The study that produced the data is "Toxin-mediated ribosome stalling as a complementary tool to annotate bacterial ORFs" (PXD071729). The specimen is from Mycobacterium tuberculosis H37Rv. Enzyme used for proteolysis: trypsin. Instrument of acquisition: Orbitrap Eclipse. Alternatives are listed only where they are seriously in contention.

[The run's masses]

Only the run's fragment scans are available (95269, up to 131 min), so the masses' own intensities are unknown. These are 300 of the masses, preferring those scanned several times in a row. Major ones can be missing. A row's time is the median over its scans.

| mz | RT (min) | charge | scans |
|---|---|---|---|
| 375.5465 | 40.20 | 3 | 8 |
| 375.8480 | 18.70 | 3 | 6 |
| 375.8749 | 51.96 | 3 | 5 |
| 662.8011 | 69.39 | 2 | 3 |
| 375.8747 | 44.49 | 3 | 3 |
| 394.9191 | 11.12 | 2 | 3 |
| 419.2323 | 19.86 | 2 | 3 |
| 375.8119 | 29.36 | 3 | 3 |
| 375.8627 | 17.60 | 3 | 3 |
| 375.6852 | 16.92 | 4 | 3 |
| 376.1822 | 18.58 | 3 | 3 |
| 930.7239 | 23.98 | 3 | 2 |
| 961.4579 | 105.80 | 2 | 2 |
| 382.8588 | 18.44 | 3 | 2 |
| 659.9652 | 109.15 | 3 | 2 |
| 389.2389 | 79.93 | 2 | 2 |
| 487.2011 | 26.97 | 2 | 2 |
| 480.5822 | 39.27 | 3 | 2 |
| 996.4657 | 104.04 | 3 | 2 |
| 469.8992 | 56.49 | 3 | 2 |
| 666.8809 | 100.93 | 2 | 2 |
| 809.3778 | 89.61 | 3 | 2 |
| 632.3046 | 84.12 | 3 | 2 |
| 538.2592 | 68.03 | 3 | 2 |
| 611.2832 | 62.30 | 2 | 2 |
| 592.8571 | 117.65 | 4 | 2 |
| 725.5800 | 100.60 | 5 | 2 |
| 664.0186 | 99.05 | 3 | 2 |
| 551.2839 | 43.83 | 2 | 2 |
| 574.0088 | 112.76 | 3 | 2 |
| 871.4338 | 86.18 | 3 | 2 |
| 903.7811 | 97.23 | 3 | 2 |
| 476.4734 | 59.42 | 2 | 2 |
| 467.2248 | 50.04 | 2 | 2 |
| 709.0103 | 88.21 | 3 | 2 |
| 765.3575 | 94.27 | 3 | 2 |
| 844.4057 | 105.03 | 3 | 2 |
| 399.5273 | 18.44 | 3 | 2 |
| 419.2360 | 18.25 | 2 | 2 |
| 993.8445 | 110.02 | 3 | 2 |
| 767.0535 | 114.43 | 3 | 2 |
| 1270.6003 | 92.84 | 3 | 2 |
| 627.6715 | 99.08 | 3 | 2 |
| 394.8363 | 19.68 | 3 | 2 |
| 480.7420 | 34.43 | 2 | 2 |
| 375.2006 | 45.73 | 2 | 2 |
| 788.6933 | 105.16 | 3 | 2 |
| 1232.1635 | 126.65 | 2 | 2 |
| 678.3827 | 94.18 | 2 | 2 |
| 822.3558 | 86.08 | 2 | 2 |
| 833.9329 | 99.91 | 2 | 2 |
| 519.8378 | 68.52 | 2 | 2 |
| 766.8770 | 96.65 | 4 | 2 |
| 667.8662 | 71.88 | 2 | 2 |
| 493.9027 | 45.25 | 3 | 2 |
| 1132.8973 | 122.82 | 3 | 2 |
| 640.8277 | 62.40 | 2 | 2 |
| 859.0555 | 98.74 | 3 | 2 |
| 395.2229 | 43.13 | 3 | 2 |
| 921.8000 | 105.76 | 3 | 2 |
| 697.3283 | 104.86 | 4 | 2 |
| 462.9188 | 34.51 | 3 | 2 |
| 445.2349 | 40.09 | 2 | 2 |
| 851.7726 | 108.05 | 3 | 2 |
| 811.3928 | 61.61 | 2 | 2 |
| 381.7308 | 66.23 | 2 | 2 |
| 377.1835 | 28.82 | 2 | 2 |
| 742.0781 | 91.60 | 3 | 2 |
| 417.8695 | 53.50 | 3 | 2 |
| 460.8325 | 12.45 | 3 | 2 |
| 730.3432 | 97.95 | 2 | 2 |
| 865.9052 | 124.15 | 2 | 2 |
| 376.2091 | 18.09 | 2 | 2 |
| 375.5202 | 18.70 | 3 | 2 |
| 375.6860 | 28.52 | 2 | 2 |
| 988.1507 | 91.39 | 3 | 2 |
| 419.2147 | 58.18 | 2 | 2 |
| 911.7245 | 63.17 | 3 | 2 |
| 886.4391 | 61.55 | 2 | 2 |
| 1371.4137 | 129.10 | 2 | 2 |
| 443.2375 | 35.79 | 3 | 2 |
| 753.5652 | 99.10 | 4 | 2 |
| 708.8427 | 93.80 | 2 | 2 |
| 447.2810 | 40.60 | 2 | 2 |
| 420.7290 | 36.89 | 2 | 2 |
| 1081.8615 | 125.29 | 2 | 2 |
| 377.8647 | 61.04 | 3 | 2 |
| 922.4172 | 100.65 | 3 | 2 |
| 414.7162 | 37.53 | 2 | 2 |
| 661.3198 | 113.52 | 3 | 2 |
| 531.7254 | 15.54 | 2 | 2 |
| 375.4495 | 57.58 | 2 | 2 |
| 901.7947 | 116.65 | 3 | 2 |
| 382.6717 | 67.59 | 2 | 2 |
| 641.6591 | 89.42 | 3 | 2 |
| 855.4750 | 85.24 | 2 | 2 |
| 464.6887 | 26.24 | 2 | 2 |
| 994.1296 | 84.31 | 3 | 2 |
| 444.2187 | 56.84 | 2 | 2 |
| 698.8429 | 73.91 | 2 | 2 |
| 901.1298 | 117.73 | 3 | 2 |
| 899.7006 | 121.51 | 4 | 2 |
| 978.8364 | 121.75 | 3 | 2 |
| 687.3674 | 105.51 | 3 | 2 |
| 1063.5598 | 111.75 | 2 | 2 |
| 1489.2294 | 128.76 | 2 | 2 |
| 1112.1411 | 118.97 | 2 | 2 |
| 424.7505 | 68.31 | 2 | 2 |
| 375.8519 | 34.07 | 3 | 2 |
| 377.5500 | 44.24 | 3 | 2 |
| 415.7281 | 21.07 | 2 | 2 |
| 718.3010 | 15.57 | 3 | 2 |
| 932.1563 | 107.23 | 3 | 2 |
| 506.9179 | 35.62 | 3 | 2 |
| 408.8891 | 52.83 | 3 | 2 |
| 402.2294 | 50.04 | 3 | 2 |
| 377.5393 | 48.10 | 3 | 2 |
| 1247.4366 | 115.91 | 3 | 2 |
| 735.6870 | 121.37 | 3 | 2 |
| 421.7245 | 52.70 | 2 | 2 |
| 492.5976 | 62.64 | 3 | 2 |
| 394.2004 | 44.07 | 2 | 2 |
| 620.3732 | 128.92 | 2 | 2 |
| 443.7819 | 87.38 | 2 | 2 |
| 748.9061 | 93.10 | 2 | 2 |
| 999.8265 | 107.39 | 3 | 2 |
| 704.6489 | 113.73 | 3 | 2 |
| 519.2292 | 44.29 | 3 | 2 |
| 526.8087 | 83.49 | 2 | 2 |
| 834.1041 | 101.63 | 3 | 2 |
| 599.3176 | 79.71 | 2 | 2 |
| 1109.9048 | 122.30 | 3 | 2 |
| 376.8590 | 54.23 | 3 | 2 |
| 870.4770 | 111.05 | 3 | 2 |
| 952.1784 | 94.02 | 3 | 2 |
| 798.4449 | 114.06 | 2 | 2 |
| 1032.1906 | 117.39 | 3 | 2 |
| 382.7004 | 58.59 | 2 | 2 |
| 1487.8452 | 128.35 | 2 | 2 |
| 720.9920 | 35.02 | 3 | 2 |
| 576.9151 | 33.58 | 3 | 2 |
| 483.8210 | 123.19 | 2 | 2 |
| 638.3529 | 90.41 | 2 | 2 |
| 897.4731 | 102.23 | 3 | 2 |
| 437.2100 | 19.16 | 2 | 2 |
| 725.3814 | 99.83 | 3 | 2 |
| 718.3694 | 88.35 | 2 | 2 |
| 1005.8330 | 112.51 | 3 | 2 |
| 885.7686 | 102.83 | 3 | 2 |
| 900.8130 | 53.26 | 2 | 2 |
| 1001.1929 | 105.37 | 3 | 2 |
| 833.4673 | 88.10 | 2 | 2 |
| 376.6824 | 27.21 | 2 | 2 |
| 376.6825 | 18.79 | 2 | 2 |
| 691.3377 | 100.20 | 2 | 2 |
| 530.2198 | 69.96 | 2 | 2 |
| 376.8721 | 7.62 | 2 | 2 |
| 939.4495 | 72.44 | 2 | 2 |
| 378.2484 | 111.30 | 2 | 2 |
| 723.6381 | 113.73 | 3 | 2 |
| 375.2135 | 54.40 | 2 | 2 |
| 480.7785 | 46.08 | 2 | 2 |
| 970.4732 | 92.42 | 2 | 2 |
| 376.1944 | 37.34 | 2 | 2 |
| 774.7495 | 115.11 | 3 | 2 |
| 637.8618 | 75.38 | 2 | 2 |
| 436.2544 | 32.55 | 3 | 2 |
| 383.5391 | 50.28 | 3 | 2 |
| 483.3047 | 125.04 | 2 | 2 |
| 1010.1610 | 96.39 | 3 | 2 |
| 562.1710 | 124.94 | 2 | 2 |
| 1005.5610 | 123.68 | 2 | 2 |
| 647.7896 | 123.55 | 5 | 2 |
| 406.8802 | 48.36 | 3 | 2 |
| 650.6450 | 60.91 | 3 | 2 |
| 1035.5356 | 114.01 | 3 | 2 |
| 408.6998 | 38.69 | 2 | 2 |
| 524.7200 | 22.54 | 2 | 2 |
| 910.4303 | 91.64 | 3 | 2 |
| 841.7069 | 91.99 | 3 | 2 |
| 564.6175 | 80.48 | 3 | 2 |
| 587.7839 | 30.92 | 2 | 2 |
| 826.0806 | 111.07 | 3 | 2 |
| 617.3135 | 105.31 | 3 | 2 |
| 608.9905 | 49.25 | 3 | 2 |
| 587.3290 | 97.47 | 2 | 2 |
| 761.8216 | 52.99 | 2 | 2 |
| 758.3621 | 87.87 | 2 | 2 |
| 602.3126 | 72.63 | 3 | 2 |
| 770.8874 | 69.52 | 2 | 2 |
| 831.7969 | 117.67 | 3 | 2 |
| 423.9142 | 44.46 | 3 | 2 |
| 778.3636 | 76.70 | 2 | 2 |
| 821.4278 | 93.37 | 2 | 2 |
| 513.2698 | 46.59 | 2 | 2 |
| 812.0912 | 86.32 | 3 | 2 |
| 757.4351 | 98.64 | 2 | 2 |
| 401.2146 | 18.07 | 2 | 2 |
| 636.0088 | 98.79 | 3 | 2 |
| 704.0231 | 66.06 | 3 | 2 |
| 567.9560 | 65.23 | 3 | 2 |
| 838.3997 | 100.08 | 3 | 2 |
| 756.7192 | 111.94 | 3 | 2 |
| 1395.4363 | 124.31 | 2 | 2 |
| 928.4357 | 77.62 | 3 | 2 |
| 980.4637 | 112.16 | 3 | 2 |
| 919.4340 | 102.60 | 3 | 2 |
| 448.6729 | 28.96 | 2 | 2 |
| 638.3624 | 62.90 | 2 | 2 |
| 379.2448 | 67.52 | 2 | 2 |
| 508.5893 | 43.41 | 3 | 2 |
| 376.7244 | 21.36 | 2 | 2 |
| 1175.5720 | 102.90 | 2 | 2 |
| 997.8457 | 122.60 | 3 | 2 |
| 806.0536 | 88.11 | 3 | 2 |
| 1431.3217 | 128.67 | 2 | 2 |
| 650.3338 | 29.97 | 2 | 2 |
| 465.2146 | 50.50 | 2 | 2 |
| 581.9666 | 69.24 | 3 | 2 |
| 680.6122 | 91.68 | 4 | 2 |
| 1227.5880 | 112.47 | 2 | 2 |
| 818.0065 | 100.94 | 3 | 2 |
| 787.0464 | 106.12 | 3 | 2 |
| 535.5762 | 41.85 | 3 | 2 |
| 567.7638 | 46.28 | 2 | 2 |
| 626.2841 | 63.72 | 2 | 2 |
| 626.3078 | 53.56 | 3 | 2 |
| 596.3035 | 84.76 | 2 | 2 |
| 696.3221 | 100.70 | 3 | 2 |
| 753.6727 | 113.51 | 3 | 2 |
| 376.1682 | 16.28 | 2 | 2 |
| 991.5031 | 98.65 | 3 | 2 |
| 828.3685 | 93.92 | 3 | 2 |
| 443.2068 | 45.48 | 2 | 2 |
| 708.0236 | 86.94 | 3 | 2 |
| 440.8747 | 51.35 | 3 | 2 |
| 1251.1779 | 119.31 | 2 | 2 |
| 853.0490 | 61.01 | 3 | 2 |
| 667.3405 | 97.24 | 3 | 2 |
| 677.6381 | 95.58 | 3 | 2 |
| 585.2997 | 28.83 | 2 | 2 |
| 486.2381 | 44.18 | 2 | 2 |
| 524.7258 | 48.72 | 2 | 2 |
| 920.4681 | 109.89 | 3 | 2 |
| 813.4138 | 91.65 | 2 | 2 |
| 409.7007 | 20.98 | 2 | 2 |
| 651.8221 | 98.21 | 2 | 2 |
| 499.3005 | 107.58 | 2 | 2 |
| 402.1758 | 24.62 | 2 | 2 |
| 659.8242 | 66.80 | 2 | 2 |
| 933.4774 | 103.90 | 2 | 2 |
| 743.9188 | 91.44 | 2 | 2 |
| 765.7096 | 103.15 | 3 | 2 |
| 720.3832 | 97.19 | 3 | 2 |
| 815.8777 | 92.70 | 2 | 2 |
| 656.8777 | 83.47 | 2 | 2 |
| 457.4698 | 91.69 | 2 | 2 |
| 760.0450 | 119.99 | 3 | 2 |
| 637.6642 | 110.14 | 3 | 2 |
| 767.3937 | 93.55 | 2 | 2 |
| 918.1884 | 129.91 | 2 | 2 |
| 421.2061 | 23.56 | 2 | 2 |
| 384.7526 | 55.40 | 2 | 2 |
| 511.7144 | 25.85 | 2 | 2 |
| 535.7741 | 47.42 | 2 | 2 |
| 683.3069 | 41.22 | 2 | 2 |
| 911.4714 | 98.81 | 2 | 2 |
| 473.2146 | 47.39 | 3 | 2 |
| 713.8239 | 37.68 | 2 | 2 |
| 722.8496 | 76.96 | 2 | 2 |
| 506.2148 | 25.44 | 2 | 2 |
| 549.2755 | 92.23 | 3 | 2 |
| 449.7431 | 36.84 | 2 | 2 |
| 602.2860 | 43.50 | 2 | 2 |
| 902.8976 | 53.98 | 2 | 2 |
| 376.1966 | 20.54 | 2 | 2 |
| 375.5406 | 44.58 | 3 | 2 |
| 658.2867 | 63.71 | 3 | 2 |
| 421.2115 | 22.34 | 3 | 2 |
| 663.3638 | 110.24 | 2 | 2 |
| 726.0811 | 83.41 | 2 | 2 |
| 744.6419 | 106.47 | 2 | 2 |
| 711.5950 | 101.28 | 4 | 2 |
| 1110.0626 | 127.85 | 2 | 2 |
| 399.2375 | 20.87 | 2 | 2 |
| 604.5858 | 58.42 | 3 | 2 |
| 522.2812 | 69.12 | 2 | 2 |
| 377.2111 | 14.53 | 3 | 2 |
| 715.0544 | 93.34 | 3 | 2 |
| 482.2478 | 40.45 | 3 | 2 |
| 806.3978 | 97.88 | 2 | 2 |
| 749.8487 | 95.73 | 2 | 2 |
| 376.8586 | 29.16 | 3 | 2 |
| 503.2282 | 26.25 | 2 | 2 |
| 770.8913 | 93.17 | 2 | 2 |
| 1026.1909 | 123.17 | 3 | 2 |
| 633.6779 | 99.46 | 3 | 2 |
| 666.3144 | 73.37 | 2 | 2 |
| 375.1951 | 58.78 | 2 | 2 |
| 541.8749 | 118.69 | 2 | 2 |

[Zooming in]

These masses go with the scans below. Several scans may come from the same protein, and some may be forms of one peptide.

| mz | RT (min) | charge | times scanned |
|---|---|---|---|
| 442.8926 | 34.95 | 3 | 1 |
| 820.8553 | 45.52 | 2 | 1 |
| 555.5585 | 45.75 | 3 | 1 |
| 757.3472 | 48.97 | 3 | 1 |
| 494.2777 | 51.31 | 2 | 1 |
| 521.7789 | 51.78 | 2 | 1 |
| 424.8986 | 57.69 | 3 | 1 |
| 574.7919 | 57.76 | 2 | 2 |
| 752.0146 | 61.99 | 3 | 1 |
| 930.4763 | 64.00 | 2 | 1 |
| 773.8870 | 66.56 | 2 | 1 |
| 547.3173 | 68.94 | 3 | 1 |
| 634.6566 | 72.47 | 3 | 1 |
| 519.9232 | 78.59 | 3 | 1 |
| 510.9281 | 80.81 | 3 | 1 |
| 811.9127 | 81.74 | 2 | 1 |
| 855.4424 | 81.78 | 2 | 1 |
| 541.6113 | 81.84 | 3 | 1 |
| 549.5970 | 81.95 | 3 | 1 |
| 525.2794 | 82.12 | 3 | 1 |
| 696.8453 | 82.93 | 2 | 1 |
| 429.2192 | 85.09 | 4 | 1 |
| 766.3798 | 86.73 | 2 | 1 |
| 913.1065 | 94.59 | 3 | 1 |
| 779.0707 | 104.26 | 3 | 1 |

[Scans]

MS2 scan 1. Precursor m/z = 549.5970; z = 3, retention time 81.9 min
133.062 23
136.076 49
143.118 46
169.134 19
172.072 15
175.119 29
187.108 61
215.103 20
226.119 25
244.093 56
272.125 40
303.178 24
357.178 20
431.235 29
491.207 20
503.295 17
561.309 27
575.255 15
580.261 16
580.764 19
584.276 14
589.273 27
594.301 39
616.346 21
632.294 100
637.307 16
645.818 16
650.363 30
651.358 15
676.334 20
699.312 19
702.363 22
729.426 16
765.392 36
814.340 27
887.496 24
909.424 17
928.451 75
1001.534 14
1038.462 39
Proposed sequence: DQILPVYAEYQQR plus an aluminium ion in place of three protons (+23.958 Da), site not determined (good)
Matched peaks: 244.093 [b2] | 136.076 [Imm-Y] | 594.301 [y4] | 175.119 [y1] | 431.235 [y3] | 589.273 [y9^2+] | 303.178 [y2] | 357.178 [b3] | 491.207 [y7^2+] | 580.764 [y9-H2O^2+ isotope] | 580.261 [y9-H2O^2+]

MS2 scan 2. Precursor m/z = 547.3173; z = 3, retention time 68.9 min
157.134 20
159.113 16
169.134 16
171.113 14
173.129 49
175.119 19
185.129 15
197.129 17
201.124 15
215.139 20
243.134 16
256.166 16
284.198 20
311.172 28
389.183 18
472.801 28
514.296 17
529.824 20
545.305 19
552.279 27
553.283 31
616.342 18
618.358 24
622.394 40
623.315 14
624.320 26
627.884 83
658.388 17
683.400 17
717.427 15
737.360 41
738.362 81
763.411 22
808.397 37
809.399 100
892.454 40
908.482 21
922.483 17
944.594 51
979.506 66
Proposed sequence: not identified

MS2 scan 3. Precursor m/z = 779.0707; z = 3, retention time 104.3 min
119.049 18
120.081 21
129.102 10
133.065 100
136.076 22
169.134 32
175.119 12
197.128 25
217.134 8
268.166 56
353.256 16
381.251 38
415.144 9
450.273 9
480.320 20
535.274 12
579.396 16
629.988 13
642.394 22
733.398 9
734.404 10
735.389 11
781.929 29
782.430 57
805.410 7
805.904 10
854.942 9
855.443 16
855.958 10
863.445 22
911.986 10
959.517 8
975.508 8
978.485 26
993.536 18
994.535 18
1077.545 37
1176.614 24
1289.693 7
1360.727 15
Proposed sequence: NAAQQLVLSADNMREYLAAGAK as its M+1 isotope (tentative)
Matched peaks: 136.076 [Imm-Y] | 855.443 [y16^2+ isotope] | 129.102 [y1-H2O] | 854.942 [y16^2+] | 975.508 [y18^2+] | 805.410 [y15^2+]

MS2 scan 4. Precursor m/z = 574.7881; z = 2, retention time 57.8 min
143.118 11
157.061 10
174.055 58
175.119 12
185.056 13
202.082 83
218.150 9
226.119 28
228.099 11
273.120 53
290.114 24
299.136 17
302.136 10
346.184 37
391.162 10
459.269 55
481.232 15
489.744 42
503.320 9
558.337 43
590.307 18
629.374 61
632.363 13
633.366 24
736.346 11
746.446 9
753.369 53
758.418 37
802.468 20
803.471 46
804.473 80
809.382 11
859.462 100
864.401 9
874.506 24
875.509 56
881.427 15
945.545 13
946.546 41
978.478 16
Proposed sequence: AW[+31.9898]TEAVIGNR (good)
Matched peaks: 859.462 [y8] | 629.374 [y6] | 459.269 [y4] | 558.337 [y5] | 346.184 [y3] | 758.418 [y7] | 290.114 [b2] | 175.119 [y1] | 302.136 [int TEA] | 391.162 [b3]

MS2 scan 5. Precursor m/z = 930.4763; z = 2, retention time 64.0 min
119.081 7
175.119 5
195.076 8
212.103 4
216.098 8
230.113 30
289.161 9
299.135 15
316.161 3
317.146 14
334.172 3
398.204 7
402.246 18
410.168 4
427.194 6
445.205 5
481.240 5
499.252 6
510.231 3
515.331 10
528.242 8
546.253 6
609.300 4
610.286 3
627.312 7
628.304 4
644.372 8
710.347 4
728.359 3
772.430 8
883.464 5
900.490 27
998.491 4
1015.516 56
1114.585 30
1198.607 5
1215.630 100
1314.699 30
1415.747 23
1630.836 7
Proposed sequence: TQSQTVTVDQQEILNR (firm)
Matched peaks: 1215.630 [y10] | 1015.516 [y8] | 1314.699 [y11] | 1114.585 [y9] | 230.113 [b2] | 900.490 [y7] | 1415.747 [y12] | 402.246 [y3] | 299.135 [b3-H2O] | 317.146 [b3] | 515.331 [y4] | 289.161 [y2] | 528.242 [b5-H2O] | 216.098 [int QS] | 772.430 [y6] | 644.372 [y5] | 627.312 [b6-H2O] | 1630.836 [y14] | 546.253 [b5] | 499.252 [y8-H2O^2+] | 427.194 [b4-H2O] | 1198.607 [y10-NH3] | 175.119 [y1] | 445.205 [b4] | 883.464 [y7-NH3] | 212.103 [b2-H2O] | 998.491 [y8-NH3] | 728.359 [b7-H2O]

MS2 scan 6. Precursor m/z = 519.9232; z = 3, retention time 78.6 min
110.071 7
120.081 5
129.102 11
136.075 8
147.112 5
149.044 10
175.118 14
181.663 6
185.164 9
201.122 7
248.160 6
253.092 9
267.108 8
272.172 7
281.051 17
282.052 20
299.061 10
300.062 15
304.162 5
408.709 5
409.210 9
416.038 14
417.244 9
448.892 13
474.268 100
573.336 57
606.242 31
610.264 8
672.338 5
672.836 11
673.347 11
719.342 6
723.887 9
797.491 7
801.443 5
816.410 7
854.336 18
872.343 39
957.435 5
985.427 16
Proposed sequence: EHPTYEDIVGLER (firm)
Matched peaks: 474.268 [y4] | 573.336 [y5] | 872.343 [b7] | 606.242 [int PTYED] | 854.336 [b7-H2O] | 985.427 [b8] | 175.118 [y1] | 417.244 [y3] | 136.075 [Imm-Y] | 267.108 [b2] | 610.264 [b5-H2O] | 110.071 [Imm-H] | 304.162 [y2] | 801.443 [y7] | 957.435 [a8]

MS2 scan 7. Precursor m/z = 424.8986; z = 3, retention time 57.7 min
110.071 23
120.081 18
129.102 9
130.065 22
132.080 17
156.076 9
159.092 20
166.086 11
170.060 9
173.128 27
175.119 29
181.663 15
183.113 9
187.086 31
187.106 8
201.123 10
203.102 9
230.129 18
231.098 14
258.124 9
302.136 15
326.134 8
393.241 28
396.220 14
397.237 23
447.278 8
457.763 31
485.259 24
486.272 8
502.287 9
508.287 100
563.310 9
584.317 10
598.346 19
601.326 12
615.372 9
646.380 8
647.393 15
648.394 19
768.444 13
Proposed sequence: AWTEAVIGNRR (firm)
Matched peaks: 508.287 [y9^2+] | 457.763 [y8^2+] | 175.119 [y1] | 393.241 [y7^2+] | 485.259 [y4-NH3] | 159.092 [Imm-W] | 598.346 [y5-NH3] | 230.129 [a2] | 302.136 [int TEA] | 231.098 [int TE] | 768.444 [y7-NH3] | 601.326 [y10^2+] | 203.102 [int TE-CO] | 502.287 [y4] | 258.124 [b2] | 615.372 [y5]

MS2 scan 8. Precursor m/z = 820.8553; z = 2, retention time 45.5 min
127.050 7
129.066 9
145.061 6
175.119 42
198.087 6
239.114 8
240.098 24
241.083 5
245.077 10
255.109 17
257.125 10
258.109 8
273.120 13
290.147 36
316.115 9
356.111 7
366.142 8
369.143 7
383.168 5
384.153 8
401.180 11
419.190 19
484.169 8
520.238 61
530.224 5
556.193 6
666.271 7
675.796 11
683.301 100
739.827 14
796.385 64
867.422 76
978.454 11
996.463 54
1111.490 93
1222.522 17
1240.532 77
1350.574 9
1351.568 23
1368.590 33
Proposed sequence: GSQQEDEALYTEDR (firm)
Matched peaks: 683.301 [y5] | 1111.490 [y9] | 1240.532 [y10] | 867.422 [y7] | 796.385 [y6] | 520.238 [y4] | 996.463 [y8] | 175.119 [y1] | 290.147 [y2] | 1368.590 [y11] | 240.098 [int QE-H2O] | 1351.568 [b12] | 419.190 [y3] | 255.109 [b3-H2O] | 1222.522 [b11] | 739.827 [y12-H2O^2+] | 273.120 [b3] | 978.454 [y8-H2O] | 675.796 [y11-H2O^2+] | 401.180 [b4] | 257.125 [int QQ] | 245.077 [int ED] | 316.115 [int DEA] | 1350.574 [y11-H2O] | 384.153 [b4-NH3] | 258.109 [int QE] | 666.271 [y5-NH3] | 127.050 [b2-H2O] | 145.061 [b2] | 530.224 [b5] | 383.168 [b4-H2O]

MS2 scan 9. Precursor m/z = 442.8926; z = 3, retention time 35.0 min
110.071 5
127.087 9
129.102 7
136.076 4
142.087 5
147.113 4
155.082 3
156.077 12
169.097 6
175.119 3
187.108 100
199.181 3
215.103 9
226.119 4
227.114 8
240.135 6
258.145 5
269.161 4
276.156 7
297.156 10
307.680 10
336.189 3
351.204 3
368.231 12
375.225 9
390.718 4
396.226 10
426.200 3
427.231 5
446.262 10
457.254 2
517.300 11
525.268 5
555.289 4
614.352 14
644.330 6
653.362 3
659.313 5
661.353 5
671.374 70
Proposed sequence: KLETGDQGASLAH (good)
Matched peaks: 156.077 [y1] | 227.114 [y2] | 644.330 [b6] | 427.231 [y4] | 110.071 [Imm-H] | 555.289 [y6]

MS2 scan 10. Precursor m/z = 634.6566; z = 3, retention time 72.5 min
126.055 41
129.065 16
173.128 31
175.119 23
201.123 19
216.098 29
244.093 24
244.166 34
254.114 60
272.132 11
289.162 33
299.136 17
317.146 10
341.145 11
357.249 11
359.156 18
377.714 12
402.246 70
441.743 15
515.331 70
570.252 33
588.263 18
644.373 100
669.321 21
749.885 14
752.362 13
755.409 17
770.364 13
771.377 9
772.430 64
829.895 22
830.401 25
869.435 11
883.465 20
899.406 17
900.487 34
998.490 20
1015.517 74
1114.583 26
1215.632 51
Against scan 5, the neutral mass is about 42.01 Da heavier. Recurring here: that scan's y3, y4, y5, y6, y7, y8, y9 and y10. Shifted by that mass: that scan's b3 to 359.156, b5 to 588.263.
Proposed sequence: [+42.0106]-TQSQTVTVDQQEILNR (firm)
Matched peaks: 644.373 [y5] | 1015.517 [y8] | 515.331 [y4] | 402.246 [y3] | 772.430 [y6] | 254.114 [b2-H2O] | 1215.632 [y10] | 900.487 [y7] | 570.252 [b5-H2O] | 289.162 [y2] | 173.128 [int TV-CO] | 216.098 [int QS] | 1114.583 [y9] | 244.093 [int DQ] | 175.119 [y1] | 669.321 [b6-H2O] | 998.490 [y8-NH3] | 883.465 [y7-NH3] | 201.123 [int TV] | 588.263 [b5] | 359.156 [b3] | 299.136 [int SQT-H2O] | 755.409 [y6-NH3] | 441.743 [y7-H2O^2+] | 770.364 [b7-H2O] | 377.714 [y6-H2O^2+] | 869.435 [b8-H2O] | 341.145 [b3-H2O] | 272.132 [y2-NH3] | 317.146 [int SQT]

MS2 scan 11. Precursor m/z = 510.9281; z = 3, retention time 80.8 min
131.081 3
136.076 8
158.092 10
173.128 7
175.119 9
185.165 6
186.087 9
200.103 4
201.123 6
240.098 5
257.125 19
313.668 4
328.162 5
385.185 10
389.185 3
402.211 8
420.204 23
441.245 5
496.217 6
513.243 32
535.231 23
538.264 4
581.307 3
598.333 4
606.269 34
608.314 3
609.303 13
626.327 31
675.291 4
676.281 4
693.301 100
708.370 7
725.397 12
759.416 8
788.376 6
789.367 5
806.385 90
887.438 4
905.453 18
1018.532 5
Proposed sequence: NAAQQLVLSADNMR (firm)
Matched peaks: 693.301 [y6] | 806.385 [y7] | 606.269 [y5] | 513.243 [b5] | 626.327 [b6] | 420.204 [y3] | 535.231 [y4] | 257.125 [b3] | 905.453 [y8] | 609.303 [b6-NH3] | 725.397 [b7] | 158.092 [a2] | 385.185 [b4] | 186.087 [b2] | 175.119 [y1] | 708.370 [b7-NH3] | 173.128 [int LS-CO] | 496.217 [b5-NH3] | 201.123 [int LS] | 788.376 [y7-H2O] | 240.098 [b3-NH3] | 328.162 [int AQQ] | 441.245 [int AQQL] | 1018.532 [y9] | 887.438 [y8-H2O] | 598.333 [a6] | 200.103 [int AQ] | 675.291 [y6-H2O] | 608.314 [b6-H2O]

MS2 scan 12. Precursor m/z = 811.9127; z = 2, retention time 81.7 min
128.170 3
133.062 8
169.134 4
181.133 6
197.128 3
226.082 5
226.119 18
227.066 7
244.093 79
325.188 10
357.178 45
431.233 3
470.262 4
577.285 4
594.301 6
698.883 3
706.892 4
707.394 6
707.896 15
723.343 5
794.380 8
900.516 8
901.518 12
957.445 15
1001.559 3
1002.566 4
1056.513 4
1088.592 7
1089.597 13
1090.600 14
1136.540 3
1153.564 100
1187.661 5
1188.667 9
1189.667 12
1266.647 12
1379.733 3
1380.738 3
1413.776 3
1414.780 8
Compared with scan 1, this peptide measures about 23.96 Da lighter. The peaks in common include scan 1's b2, b3, y3 and y4. Moved by the same mass, divided by the ion's charge: that scan's y9^2+ to 577.285.
Proposed sequence: DQILPVYAEYQQR (firm)
Matched peaks: 1153.564 [y9] | 244.093 [b2] | 357.178 [b3] | 957.445 [y7] | 1266.647 [y10] | 794.380 [y6] | 227.066 [b2-NH3] | 594.301 [y4] | 226.082 [b2-H2O] | 723.343 [y5] | 169.134 [int PV-CO] | 577.285 [y9^2+] | 470.262 [b4] | 1056.513 [y8] | 1136.540 [y9-NH3] | 197.128 [int PV] | 1380.738 [y11 isotope] | 431.233 [y3] | 1379.733 [y11]

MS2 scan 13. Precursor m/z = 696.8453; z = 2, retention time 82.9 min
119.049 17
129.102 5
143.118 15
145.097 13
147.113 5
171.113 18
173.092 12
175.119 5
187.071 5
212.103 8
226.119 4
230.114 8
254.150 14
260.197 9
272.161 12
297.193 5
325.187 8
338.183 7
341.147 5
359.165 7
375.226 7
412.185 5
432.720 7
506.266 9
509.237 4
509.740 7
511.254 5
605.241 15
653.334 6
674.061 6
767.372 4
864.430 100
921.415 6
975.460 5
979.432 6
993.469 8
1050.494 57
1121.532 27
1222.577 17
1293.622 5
Proposed sequence: VATAGEPNFMDLK (firm)
Matched peaks: 864.430 [y7] | 1050.494 [y9] | 1121.532 [y10] | 171.113 [b2] | 1222.577 [y11] | 605.241 [int PNFMD] | 143.118 [a2] | 254.150 [b3-H2O] | 145.097 [int AT-CO] | 173.092 [int AT] | 272.161 [b3] | 260.197 [y2] | 506.266 [y4] | 325.187 [b4-H2O] | 230.114 [int TAG] | 212.103 [int PN] | 993.469 [y8] | 432.720 [y7^2+] | 375.226 [y3] | 653.334 [y5] | 187.071 [int GE] | 975.460 [y8-H2O] | 147.113 [y1] | 1293.622 [y12] | 511.254 [b6-H2O] | 129.102 [y1-H2O] | 341.147 [int EPN] | 767.372 [y6]

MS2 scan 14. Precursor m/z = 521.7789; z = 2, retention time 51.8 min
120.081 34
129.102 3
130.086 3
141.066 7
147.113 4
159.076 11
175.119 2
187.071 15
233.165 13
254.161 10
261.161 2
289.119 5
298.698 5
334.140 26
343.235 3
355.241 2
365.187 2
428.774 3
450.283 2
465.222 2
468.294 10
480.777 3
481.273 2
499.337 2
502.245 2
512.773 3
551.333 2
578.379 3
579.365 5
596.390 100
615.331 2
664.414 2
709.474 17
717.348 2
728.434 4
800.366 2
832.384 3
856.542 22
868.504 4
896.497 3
Proposed sequence: QWILHM[+15.9949]AK (good)
Matched peaks: 147.113 [y1] | 129.102 [y1-H2O] | 512.773 [p-H2O^2+] | 130.086 [y1-NH3] | 551.333 [y5-CH4SO] | 615.331 [y5] | 502.245 [y4] | 664.414 [y6-CH4SO] | 365.187 [y3]

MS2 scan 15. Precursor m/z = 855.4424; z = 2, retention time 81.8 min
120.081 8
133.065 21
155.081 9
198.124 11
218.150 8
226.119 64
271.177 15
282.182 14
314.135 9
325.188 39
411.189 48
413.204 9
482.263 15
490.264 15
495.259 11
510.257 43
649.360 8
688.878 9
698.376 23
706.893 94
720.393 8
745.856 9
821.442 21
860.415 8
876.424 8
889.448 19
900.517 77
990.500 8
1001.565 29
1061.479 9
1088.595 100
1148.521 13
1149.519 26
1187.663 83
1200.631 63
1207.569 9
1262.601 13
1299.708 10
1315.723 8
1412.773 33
Proposed sequence: PPTDVPITPC[+57.0215]ELTAAK (good)
Matched peaks: 1200.631 [y11] | 411.189 [b4] | 510.257 [b5] | 821.442 [b8] | 889.448 [y8] | 482.263 [a5] | 271.177 [y3-H2O] | 1299.708 [y12] | 1207.569 [b11] | 314.135 [int PTD] | 413.204 [int PTDV] | 720.393 [b7] | 990.500 [y9] | 218.150 [y2]

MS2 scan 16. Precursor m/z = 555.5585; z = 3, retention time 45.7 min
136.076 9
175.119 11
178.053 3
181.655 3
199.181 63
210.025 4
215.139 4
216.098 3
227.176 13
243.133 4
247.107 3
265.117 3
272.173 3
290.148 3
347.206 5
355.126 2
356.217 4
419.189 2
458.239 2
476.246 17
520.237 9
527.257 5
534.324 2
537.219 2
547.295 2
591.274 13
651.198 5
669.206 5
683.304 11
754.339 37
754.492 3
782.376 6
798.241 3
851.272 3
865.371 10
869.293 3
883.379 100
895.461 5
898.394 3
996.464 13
Compared with scan 8, the neutral mass is about 23.96 Da heavier. Shared peaks include that scan's y1, y2, y3, y4, y5 and y8.
Proposed sequence: GSQQEDEALYTEDR plus an aluminium ion in place of three protons (+23.958 Da), site not determined (good)
Matched peaks: 996.464 [y8] | 683.304 [y5] | 175.119 [y1] | 520.237 [y4] | 136.076 [Imm-Y] | 669.206 [b6] | 651.198 [b6-H2O] | 798.241 [b7] | 851.272 [b8-H2O] | 290.148 [y2] | 869.293 [b8] | 419.189 [y3]

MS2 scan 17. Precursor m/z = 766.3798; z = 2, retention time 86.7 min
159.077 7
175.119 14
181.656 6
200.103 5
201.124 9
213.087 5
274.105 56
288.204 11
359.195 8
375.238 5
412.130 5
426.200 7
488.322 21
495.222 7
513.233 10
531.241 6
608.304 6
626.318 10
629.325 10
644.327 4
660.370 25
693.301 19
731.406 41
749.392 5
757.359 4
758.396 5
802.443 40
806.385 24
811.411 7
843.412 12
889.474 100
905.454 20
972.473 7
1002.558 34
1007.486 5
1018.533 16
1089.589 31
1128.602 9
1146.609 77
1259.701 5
Against scan 11, the neutral mass is about 0.98 Da heavier. Recurring here: that scan's y1, y6, y7, y8 and y9.
Proposed sequence: N[+0.9840]AAQQLVLSADNMR (fair); alternatively NAAQ[+0.9840]QLVLSADNMR (speculative)
Matched peaks (best match): 274.105 [int SAD] | 806.385 [y7] | 905.454 [y8] | 693.301 [y6] | 1018.533 [y9] | 175.119 [y1] | 159.077 [a2]

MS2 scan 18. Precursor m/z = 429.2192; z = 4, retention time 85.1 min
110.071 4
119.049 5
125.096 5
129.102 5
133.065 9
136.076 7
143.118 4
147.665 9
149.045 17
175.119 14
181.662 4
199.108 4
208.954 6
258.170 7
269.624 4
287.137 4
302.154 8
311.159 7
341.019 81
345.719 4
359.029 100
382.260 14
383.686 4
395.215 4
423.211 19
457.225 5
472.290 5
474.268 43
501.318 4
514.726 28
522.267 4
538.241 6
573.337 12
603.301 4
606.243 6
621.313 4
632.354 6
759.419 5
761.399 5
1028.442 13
Against scan 6, the neutral mass is about 156.10 Da heavier. Recurring here: that scan's y1, y4 and y5. Moved by the same mass: that scan's b2 to 423.211 (b3 here), b7 to 1028.442 (b8 here).
Proposed sequence: REHPTYEDIVGLER (good)
Matched peaks: 474.268 [y4] | 514.726 [b8^2+] | 423.211 [b3] | 175.119 [y1] | 1028.442 [b8] | 573.337 [y5] | 302.154 [b5-H2O^2+] | 136.076 [Imm-Y] | 311.159 [b5^2+] | 606.243 [int PTYED] | 621.313 [b5] | 395.215 [a3] | 383.686 [b6-H2O^2+] | 110.071 [Imm-H] | 603.301 [b5-H2O] | 287.137 [y2-NH3]

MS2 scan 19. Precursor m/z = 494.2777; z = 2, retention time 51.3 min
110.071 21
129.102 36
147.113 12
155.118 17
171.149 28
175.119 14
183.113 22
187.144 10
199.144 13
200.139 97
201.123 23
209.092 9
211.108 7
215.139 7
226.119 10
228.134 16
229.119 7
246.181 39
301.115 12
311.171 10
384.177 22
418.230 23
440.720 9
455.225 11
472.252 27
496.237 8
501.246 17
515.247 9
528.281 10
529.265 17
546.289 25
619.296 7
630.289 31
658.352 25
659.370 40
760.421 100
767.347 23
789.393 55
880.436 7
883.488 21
Proposed sequence: NLTLQGDVK (firm)
Matched peaks: 760.421 [y7] | 200.139 [a2] | 659.370 [y6] | 246.181 [y2] | 129.102 [y1-H2O] | 546.289 [y5] | 418.230 [y4] | 529.265 [y5-NH3] | 228.134 [b2] | 301.115 [int QGD] | 147.113 [y1] | 528.281 [y5-H2O] | 311.171 [b3-H2O] | 187.144 [int LT-CO] | 211.108 [b2-NH3] | 215.139 [int LT]

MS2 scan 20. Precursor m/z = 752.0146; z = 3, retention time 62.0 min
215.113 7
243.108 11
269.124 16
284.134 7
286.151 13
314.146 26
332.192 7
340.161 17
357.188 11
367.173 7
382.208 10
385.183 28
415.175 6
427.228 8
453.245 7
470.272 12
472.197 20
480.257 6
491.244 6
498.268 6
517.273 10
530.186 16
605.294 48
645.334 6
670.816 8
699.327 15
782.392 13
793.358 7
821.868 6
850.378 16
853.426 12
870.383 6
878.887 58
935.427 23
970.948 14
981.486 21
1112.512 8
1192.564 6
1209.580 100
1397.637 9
Proposed sequence: AGGGAALGGGGMGMPMGAAHQGQGGAK (firm)
Matched peaks: 1209.580 [y13] | 878.887 [y20^2+] | 605.294 [y13^2+] | 385.183 [b6] | 314.146 [b5] | 935.427 [y21^2+] | 981.486 [y11] | 850.378 [y19^2+] | 699.327 [y15^2+] | 970.948 [y22^2+] | 286.151 [a5] | 782.392 [y8] | 853.426 [y9] | 470.272 [a7] | 243.108 [b4] | 357.188 [a6] | 517.273 [y6] | 1397.637 [y15] | 670.816 [y14^2+] | 1112.512 [y12] | 215.113 [a4] | 367.173 [b6-H2O] | 793.358 [y17^2+] | 332.192 [y4] | 480.257 [b7-H2O] | 498.268 [b7] | 645.334 [y7] | 821.868 [y18^2+] | 870.383 [y20-NH3^2+] | 491.244 [y11^2+] | 1192.564 [y13-NH3]

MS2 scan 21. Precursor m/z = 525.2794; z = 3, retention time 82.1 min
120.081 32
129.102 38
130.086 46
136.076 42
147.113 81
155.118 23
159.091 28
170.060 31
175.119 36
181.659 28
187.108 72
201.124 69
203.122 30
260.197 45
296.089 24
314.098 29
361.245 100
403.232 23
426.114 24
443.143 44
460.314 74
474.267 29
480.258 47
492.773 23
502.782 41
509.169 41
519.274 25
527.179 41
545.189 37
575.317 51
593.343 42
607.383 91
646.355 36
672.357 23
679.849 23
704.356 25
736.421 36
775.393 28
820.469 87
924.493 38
Proposed sequence: QAQYVAQLHVW[+3.9949]AR (speculative)
Matched peaks: 136.076 [Imm-Y] | 175.119 [y1] | 159.091 [Imm-W] | 519.274 [p-H2O^3+] | 672.357 [y5] | 492.773 [y8^2+]

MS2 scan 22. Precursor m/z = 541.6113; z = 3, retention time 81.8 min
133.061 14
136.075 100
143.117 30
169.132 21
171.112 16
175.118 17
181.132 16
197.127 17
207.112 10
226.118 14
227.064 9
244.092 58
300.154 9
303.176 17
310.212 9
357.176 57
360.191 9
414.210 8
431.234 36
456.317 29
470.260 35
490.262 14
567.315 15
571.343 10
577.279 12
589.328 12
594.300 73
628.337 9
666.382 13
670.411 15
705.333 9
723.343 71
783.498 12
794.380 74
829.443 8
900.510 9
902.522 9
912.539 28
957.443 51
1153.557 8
The same neutral mass as scan 12, in a different charge state and at about the same time. Shared peaks include that scan's b4, y3, y4, y5, y6, y7, y9 and y9^2+.
Proposed sequence: DQILPVYAEYQQR (firm)
Matched peaks: 136.075 [Imm-Y] | 794.380 [y6] | 594.300 [y4] | 723.343 [y5] | 244.092 [b2] | 357.176 [b3] | 957.443 [y7] | 431.234 [y3] | 470.260 [b4] | 169.132 [int PV-CO] | 175.118 [y1] | 197.127 [int PV] | 303.176 [y2] | 567.315 [b5] | 666.382 [b6] | 577.279 [y9^2+] | 705.333 [y5-H2O] | 227.064 [b2-NH3] | 360.191 [int PVY] | 310.212 [int LPV] | 829.443 [b7] | 1153.557 [y9] | 414.210 [y3-NH3]
Likely co-fragmented peptide: AVELVDPVLK (2+), giving 171.112 [b2] | 300.154 [b3] | 456.317 [y4] | 571.343 [y5] | 670.411 [y6] | 783.498 [y7] | 912.539 [y8]

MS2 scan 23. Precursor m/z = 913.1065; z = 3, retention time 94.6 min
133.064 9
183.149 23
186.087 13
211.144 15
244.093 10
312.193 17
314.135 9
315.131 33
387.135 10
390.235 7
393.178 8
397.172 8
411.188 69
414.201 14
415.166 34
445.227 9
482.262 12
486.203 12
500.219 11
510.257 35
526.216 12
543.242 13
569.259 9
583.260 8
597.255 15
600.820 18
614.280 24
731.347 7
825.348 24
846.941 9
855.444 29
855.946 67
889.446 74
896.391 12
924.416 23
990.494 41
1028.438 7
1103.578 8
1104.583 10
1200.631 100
Relative to scan 15, the neutral mass is about 1027.43 Da heavier. The peaks in common include scan 15's y8, y9 and y11.
Proposed sequence: ANEVEAPMADPPTDVPITPC[+57.0215]ELTAAK (good)
Matched peaks: 1200.631 [y11] | 889.446 [y8] | 411.188 [int DPPT] | 990.494 [y9] | 510.257 [int PPTDV] | 415.166 [int PMAD] | 315.131 [b3] | 855.444 [y16^2+] | 825.348 [b8-NH3] | 614.280 [b6] | 183.149 [int PI-CO] | 600.820 [y11^2+] | 312.193 [int PIT] | 211.144 [int PI] | 597.255 [b6-NH3] | 414.201 [b4] | 543.242 [b5] | 186.087 [b2] | 526.216 [b5-NH3] | 896.391 [b9-NH3] | 500.219 [int PC[+57.0215]EL] | 387.135 [int PC[+57.0215]E] | 1104.583 [y10 isotope] | 244.093 [int NE] | 445.227 [y8^2+] | 314.135 [int PTD] | 397.172 [b4-NH3] | 1103.578 [y10] | 1028.438 [b10] | 390.235 [y4]

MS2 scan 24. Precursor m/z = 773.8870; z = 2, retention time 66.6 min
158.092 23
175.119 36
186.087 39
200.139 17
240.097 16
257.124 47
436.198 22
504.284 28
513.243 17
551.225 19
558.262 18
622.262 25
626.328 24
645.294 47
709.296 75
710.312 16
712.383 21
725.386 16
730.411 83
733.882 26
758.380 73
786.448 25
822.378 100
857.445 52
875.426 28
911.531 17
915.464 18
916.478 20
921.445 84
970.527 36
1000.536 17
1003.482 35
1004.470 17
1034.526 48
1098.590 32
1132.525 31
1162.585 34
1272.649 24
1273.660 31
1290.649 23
Against scan 11, the neutral mass is about 16.00 Da heavier. Shared peaks include scan 11's b2, b3, b5, b6 and y1. Moved by the same mass: scan 11's y3 to 436.198, y4 to 551.225, y5 to 622.262, y6 to 709.296, y7 to 822.378.
Proposed sequence: NAAQQLVLSADNM[+15.9949]R (firm)
Matched peaks: 822.378 [y7] | 921.445 [y8] | 709.296 [y6] | 758.380 [y7-CH4SO] | 857.445 [y8-CH4SO] | 1034.526 [y9] | 257.124 [b3] | 645.294 [y6-CH4SO] | 186.087 [b2] | 175.119 [y1] | 970.527 [y9-CH4SO] | 1162.585 [y10] | 1098.590 [y10-CH4SO] | 1273.660 [y11-H2O isotope] | 622.262 [y5] | 626.328 [b6] | 1272.649 [y11-H2O] | 158.092 [a2] | 1290.649 [y11] | 436.198 [y3] | 551.225 [y4] | 558.262 [y5-CH4SO] | 513.243 [b5] | 240.097 [b3-NH3]

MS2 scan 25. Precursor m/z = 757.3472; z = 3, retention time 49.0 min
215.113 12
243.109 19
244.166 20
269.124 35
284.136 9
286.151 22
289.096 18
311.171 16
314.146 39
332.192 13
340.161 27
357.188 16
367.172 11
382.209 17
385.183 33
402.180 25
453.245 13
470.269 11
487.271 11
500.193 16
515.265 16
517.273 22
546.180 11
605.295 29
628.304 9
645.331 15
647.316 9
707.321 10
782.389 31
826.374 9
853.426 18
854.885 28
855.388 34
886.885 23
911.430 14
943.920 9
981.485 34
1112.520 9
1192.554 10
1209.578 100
Against scan 20, the neutral mass is about 16.00 Da heavier. Recurring here: scan 20's y6, y7, y8, y9, y11, y12, y13 and y13^2+. Moved by the same mass, divided by the ion's charge: that scan's y15^2+ to 707.321, y20^2+ to 886.885.
Proposed sequence: AGGGAALGGGGMGM[+15.9949]PMGAAHQGQGGAK (good); alternatively AGGGAALGGGGM[+15.9949]GMPMGAAHQGQGGAK (speculative)
Matched peaks (best match): 1209.578 [y13] | 314.146 [b5] | 855.388 [y20-CH4SO^2+ isotope] | 981.485 [y11] | 385.183 [b6] | 782.389 [y8] | 605.295 [y13^2+] | 854.885 [y20-CH4SO^2+] | 886.885 [y20^2+] | 286.151 [a5] | 517.273 [y6] | 243.109 [b4] | 853.426 [y9] | 357.188 [a6] | 645.331 [y7] | 332.192 [y4] | 215.113 [a4] | 367.172 [b6-H2O] | 707.321 [y15^2+] | 1192.554 [y13-NH3] | 1112.520 [y12] | 628.304 [y7-NH3]

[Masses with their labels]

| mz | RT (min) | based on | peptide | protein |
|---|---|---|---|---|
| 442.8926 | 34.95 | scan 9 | KLETGDQGASLAH | espB |
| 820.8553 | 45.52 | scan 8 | GSQQEDEALYTEDR | espB |
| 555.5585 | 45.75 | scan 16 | GSQQEDEALYTEDR and an aluminium ion in place of three protons (+23.958 Da), position not fixed by the fragments | espB |
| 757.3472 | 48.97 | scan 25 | AGGGAALGGGGMGM[+15.9949]PMGAAHQGQGGAK (site uncertain) | espB |
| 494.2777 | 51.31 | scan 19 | NLTLQGDVK | espB |
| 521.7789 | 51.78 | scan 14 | QWILHM[+15.9949]AK | espB |
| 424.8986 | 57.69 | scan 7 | AWTEAVIGNRR | espB |
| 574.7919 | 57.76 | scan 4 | AW[+31.9898]TEAVIGNR | espB |
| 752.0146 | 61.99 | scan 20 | AGGGAALGGGGMGMPMGAAHQGQGGAK | espB |
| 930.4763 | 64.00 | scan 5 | TQSQTVTVDQQEILNR | espB |
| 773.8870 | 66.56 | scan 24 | NAAQQLVLSADNM[+15.9949]R | espB |
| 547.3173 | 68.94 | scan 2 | unknown | - |
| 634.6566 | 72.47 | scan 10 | [+42.0106]-TQSQTVTVDQQEILNR | espB |
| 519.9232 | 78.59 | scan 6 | EHPTYEDIVGLER | espB |
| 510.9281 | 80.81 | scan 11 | NAAQQLVLSADNMR | espB |
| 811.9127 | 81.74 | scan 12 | DQILPVYAEYQQR | espB |
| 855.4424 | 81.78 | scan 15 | PPTDVPITPC[+57.0215]ELTAAK | espB |
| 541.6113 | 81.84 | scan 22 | DQILPVYAEYQQR | espB |
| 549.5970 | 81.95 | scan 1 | DQILPVYAEYQQR, carrying an aluminium ion in place of three protons (+23.958 Da) at an undetermined site | espB |
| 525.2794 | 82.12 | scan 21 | QAQYVAQLHVW[+3.9949]AR (only a guess) | espB, if the peptide is right |
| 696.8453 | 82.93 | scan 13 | VATAGEPNFMDLK | espB |
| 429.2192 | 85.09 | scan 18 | REHPTYEDIVGLER | espB |
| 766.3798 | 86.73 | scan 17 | N[+0.9840]AAQQLVLSADNMR (site uncertain) | espB |
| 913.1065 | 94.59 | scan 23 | ANEVEAPMADPPTDVPITPC[+57.0215]ELTAAK | espB |
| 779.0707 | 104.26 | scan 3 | NAAQQLVLSADNMREYLAAGAK as its M+1 isotope (uncertain) | espB, if the peptide is right |

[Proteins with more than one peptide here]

- Scans 1, 4, 5, 6, 7, 8, 9, 10, 11, 12, 13, 14, 15, 16, 17, 18, 19, 20, 22, 23, 24 and 25: 15 peptides of ESX-1 secretion-associated protein EspB (espB, P9WJD9). These scans cover residues 2-57, 122-134, 139-151, 160-168, 193-200, 221-234, 244-256, 399-425 and 428-452 of its 460 residues. Scans 3 and 21 may belong here too.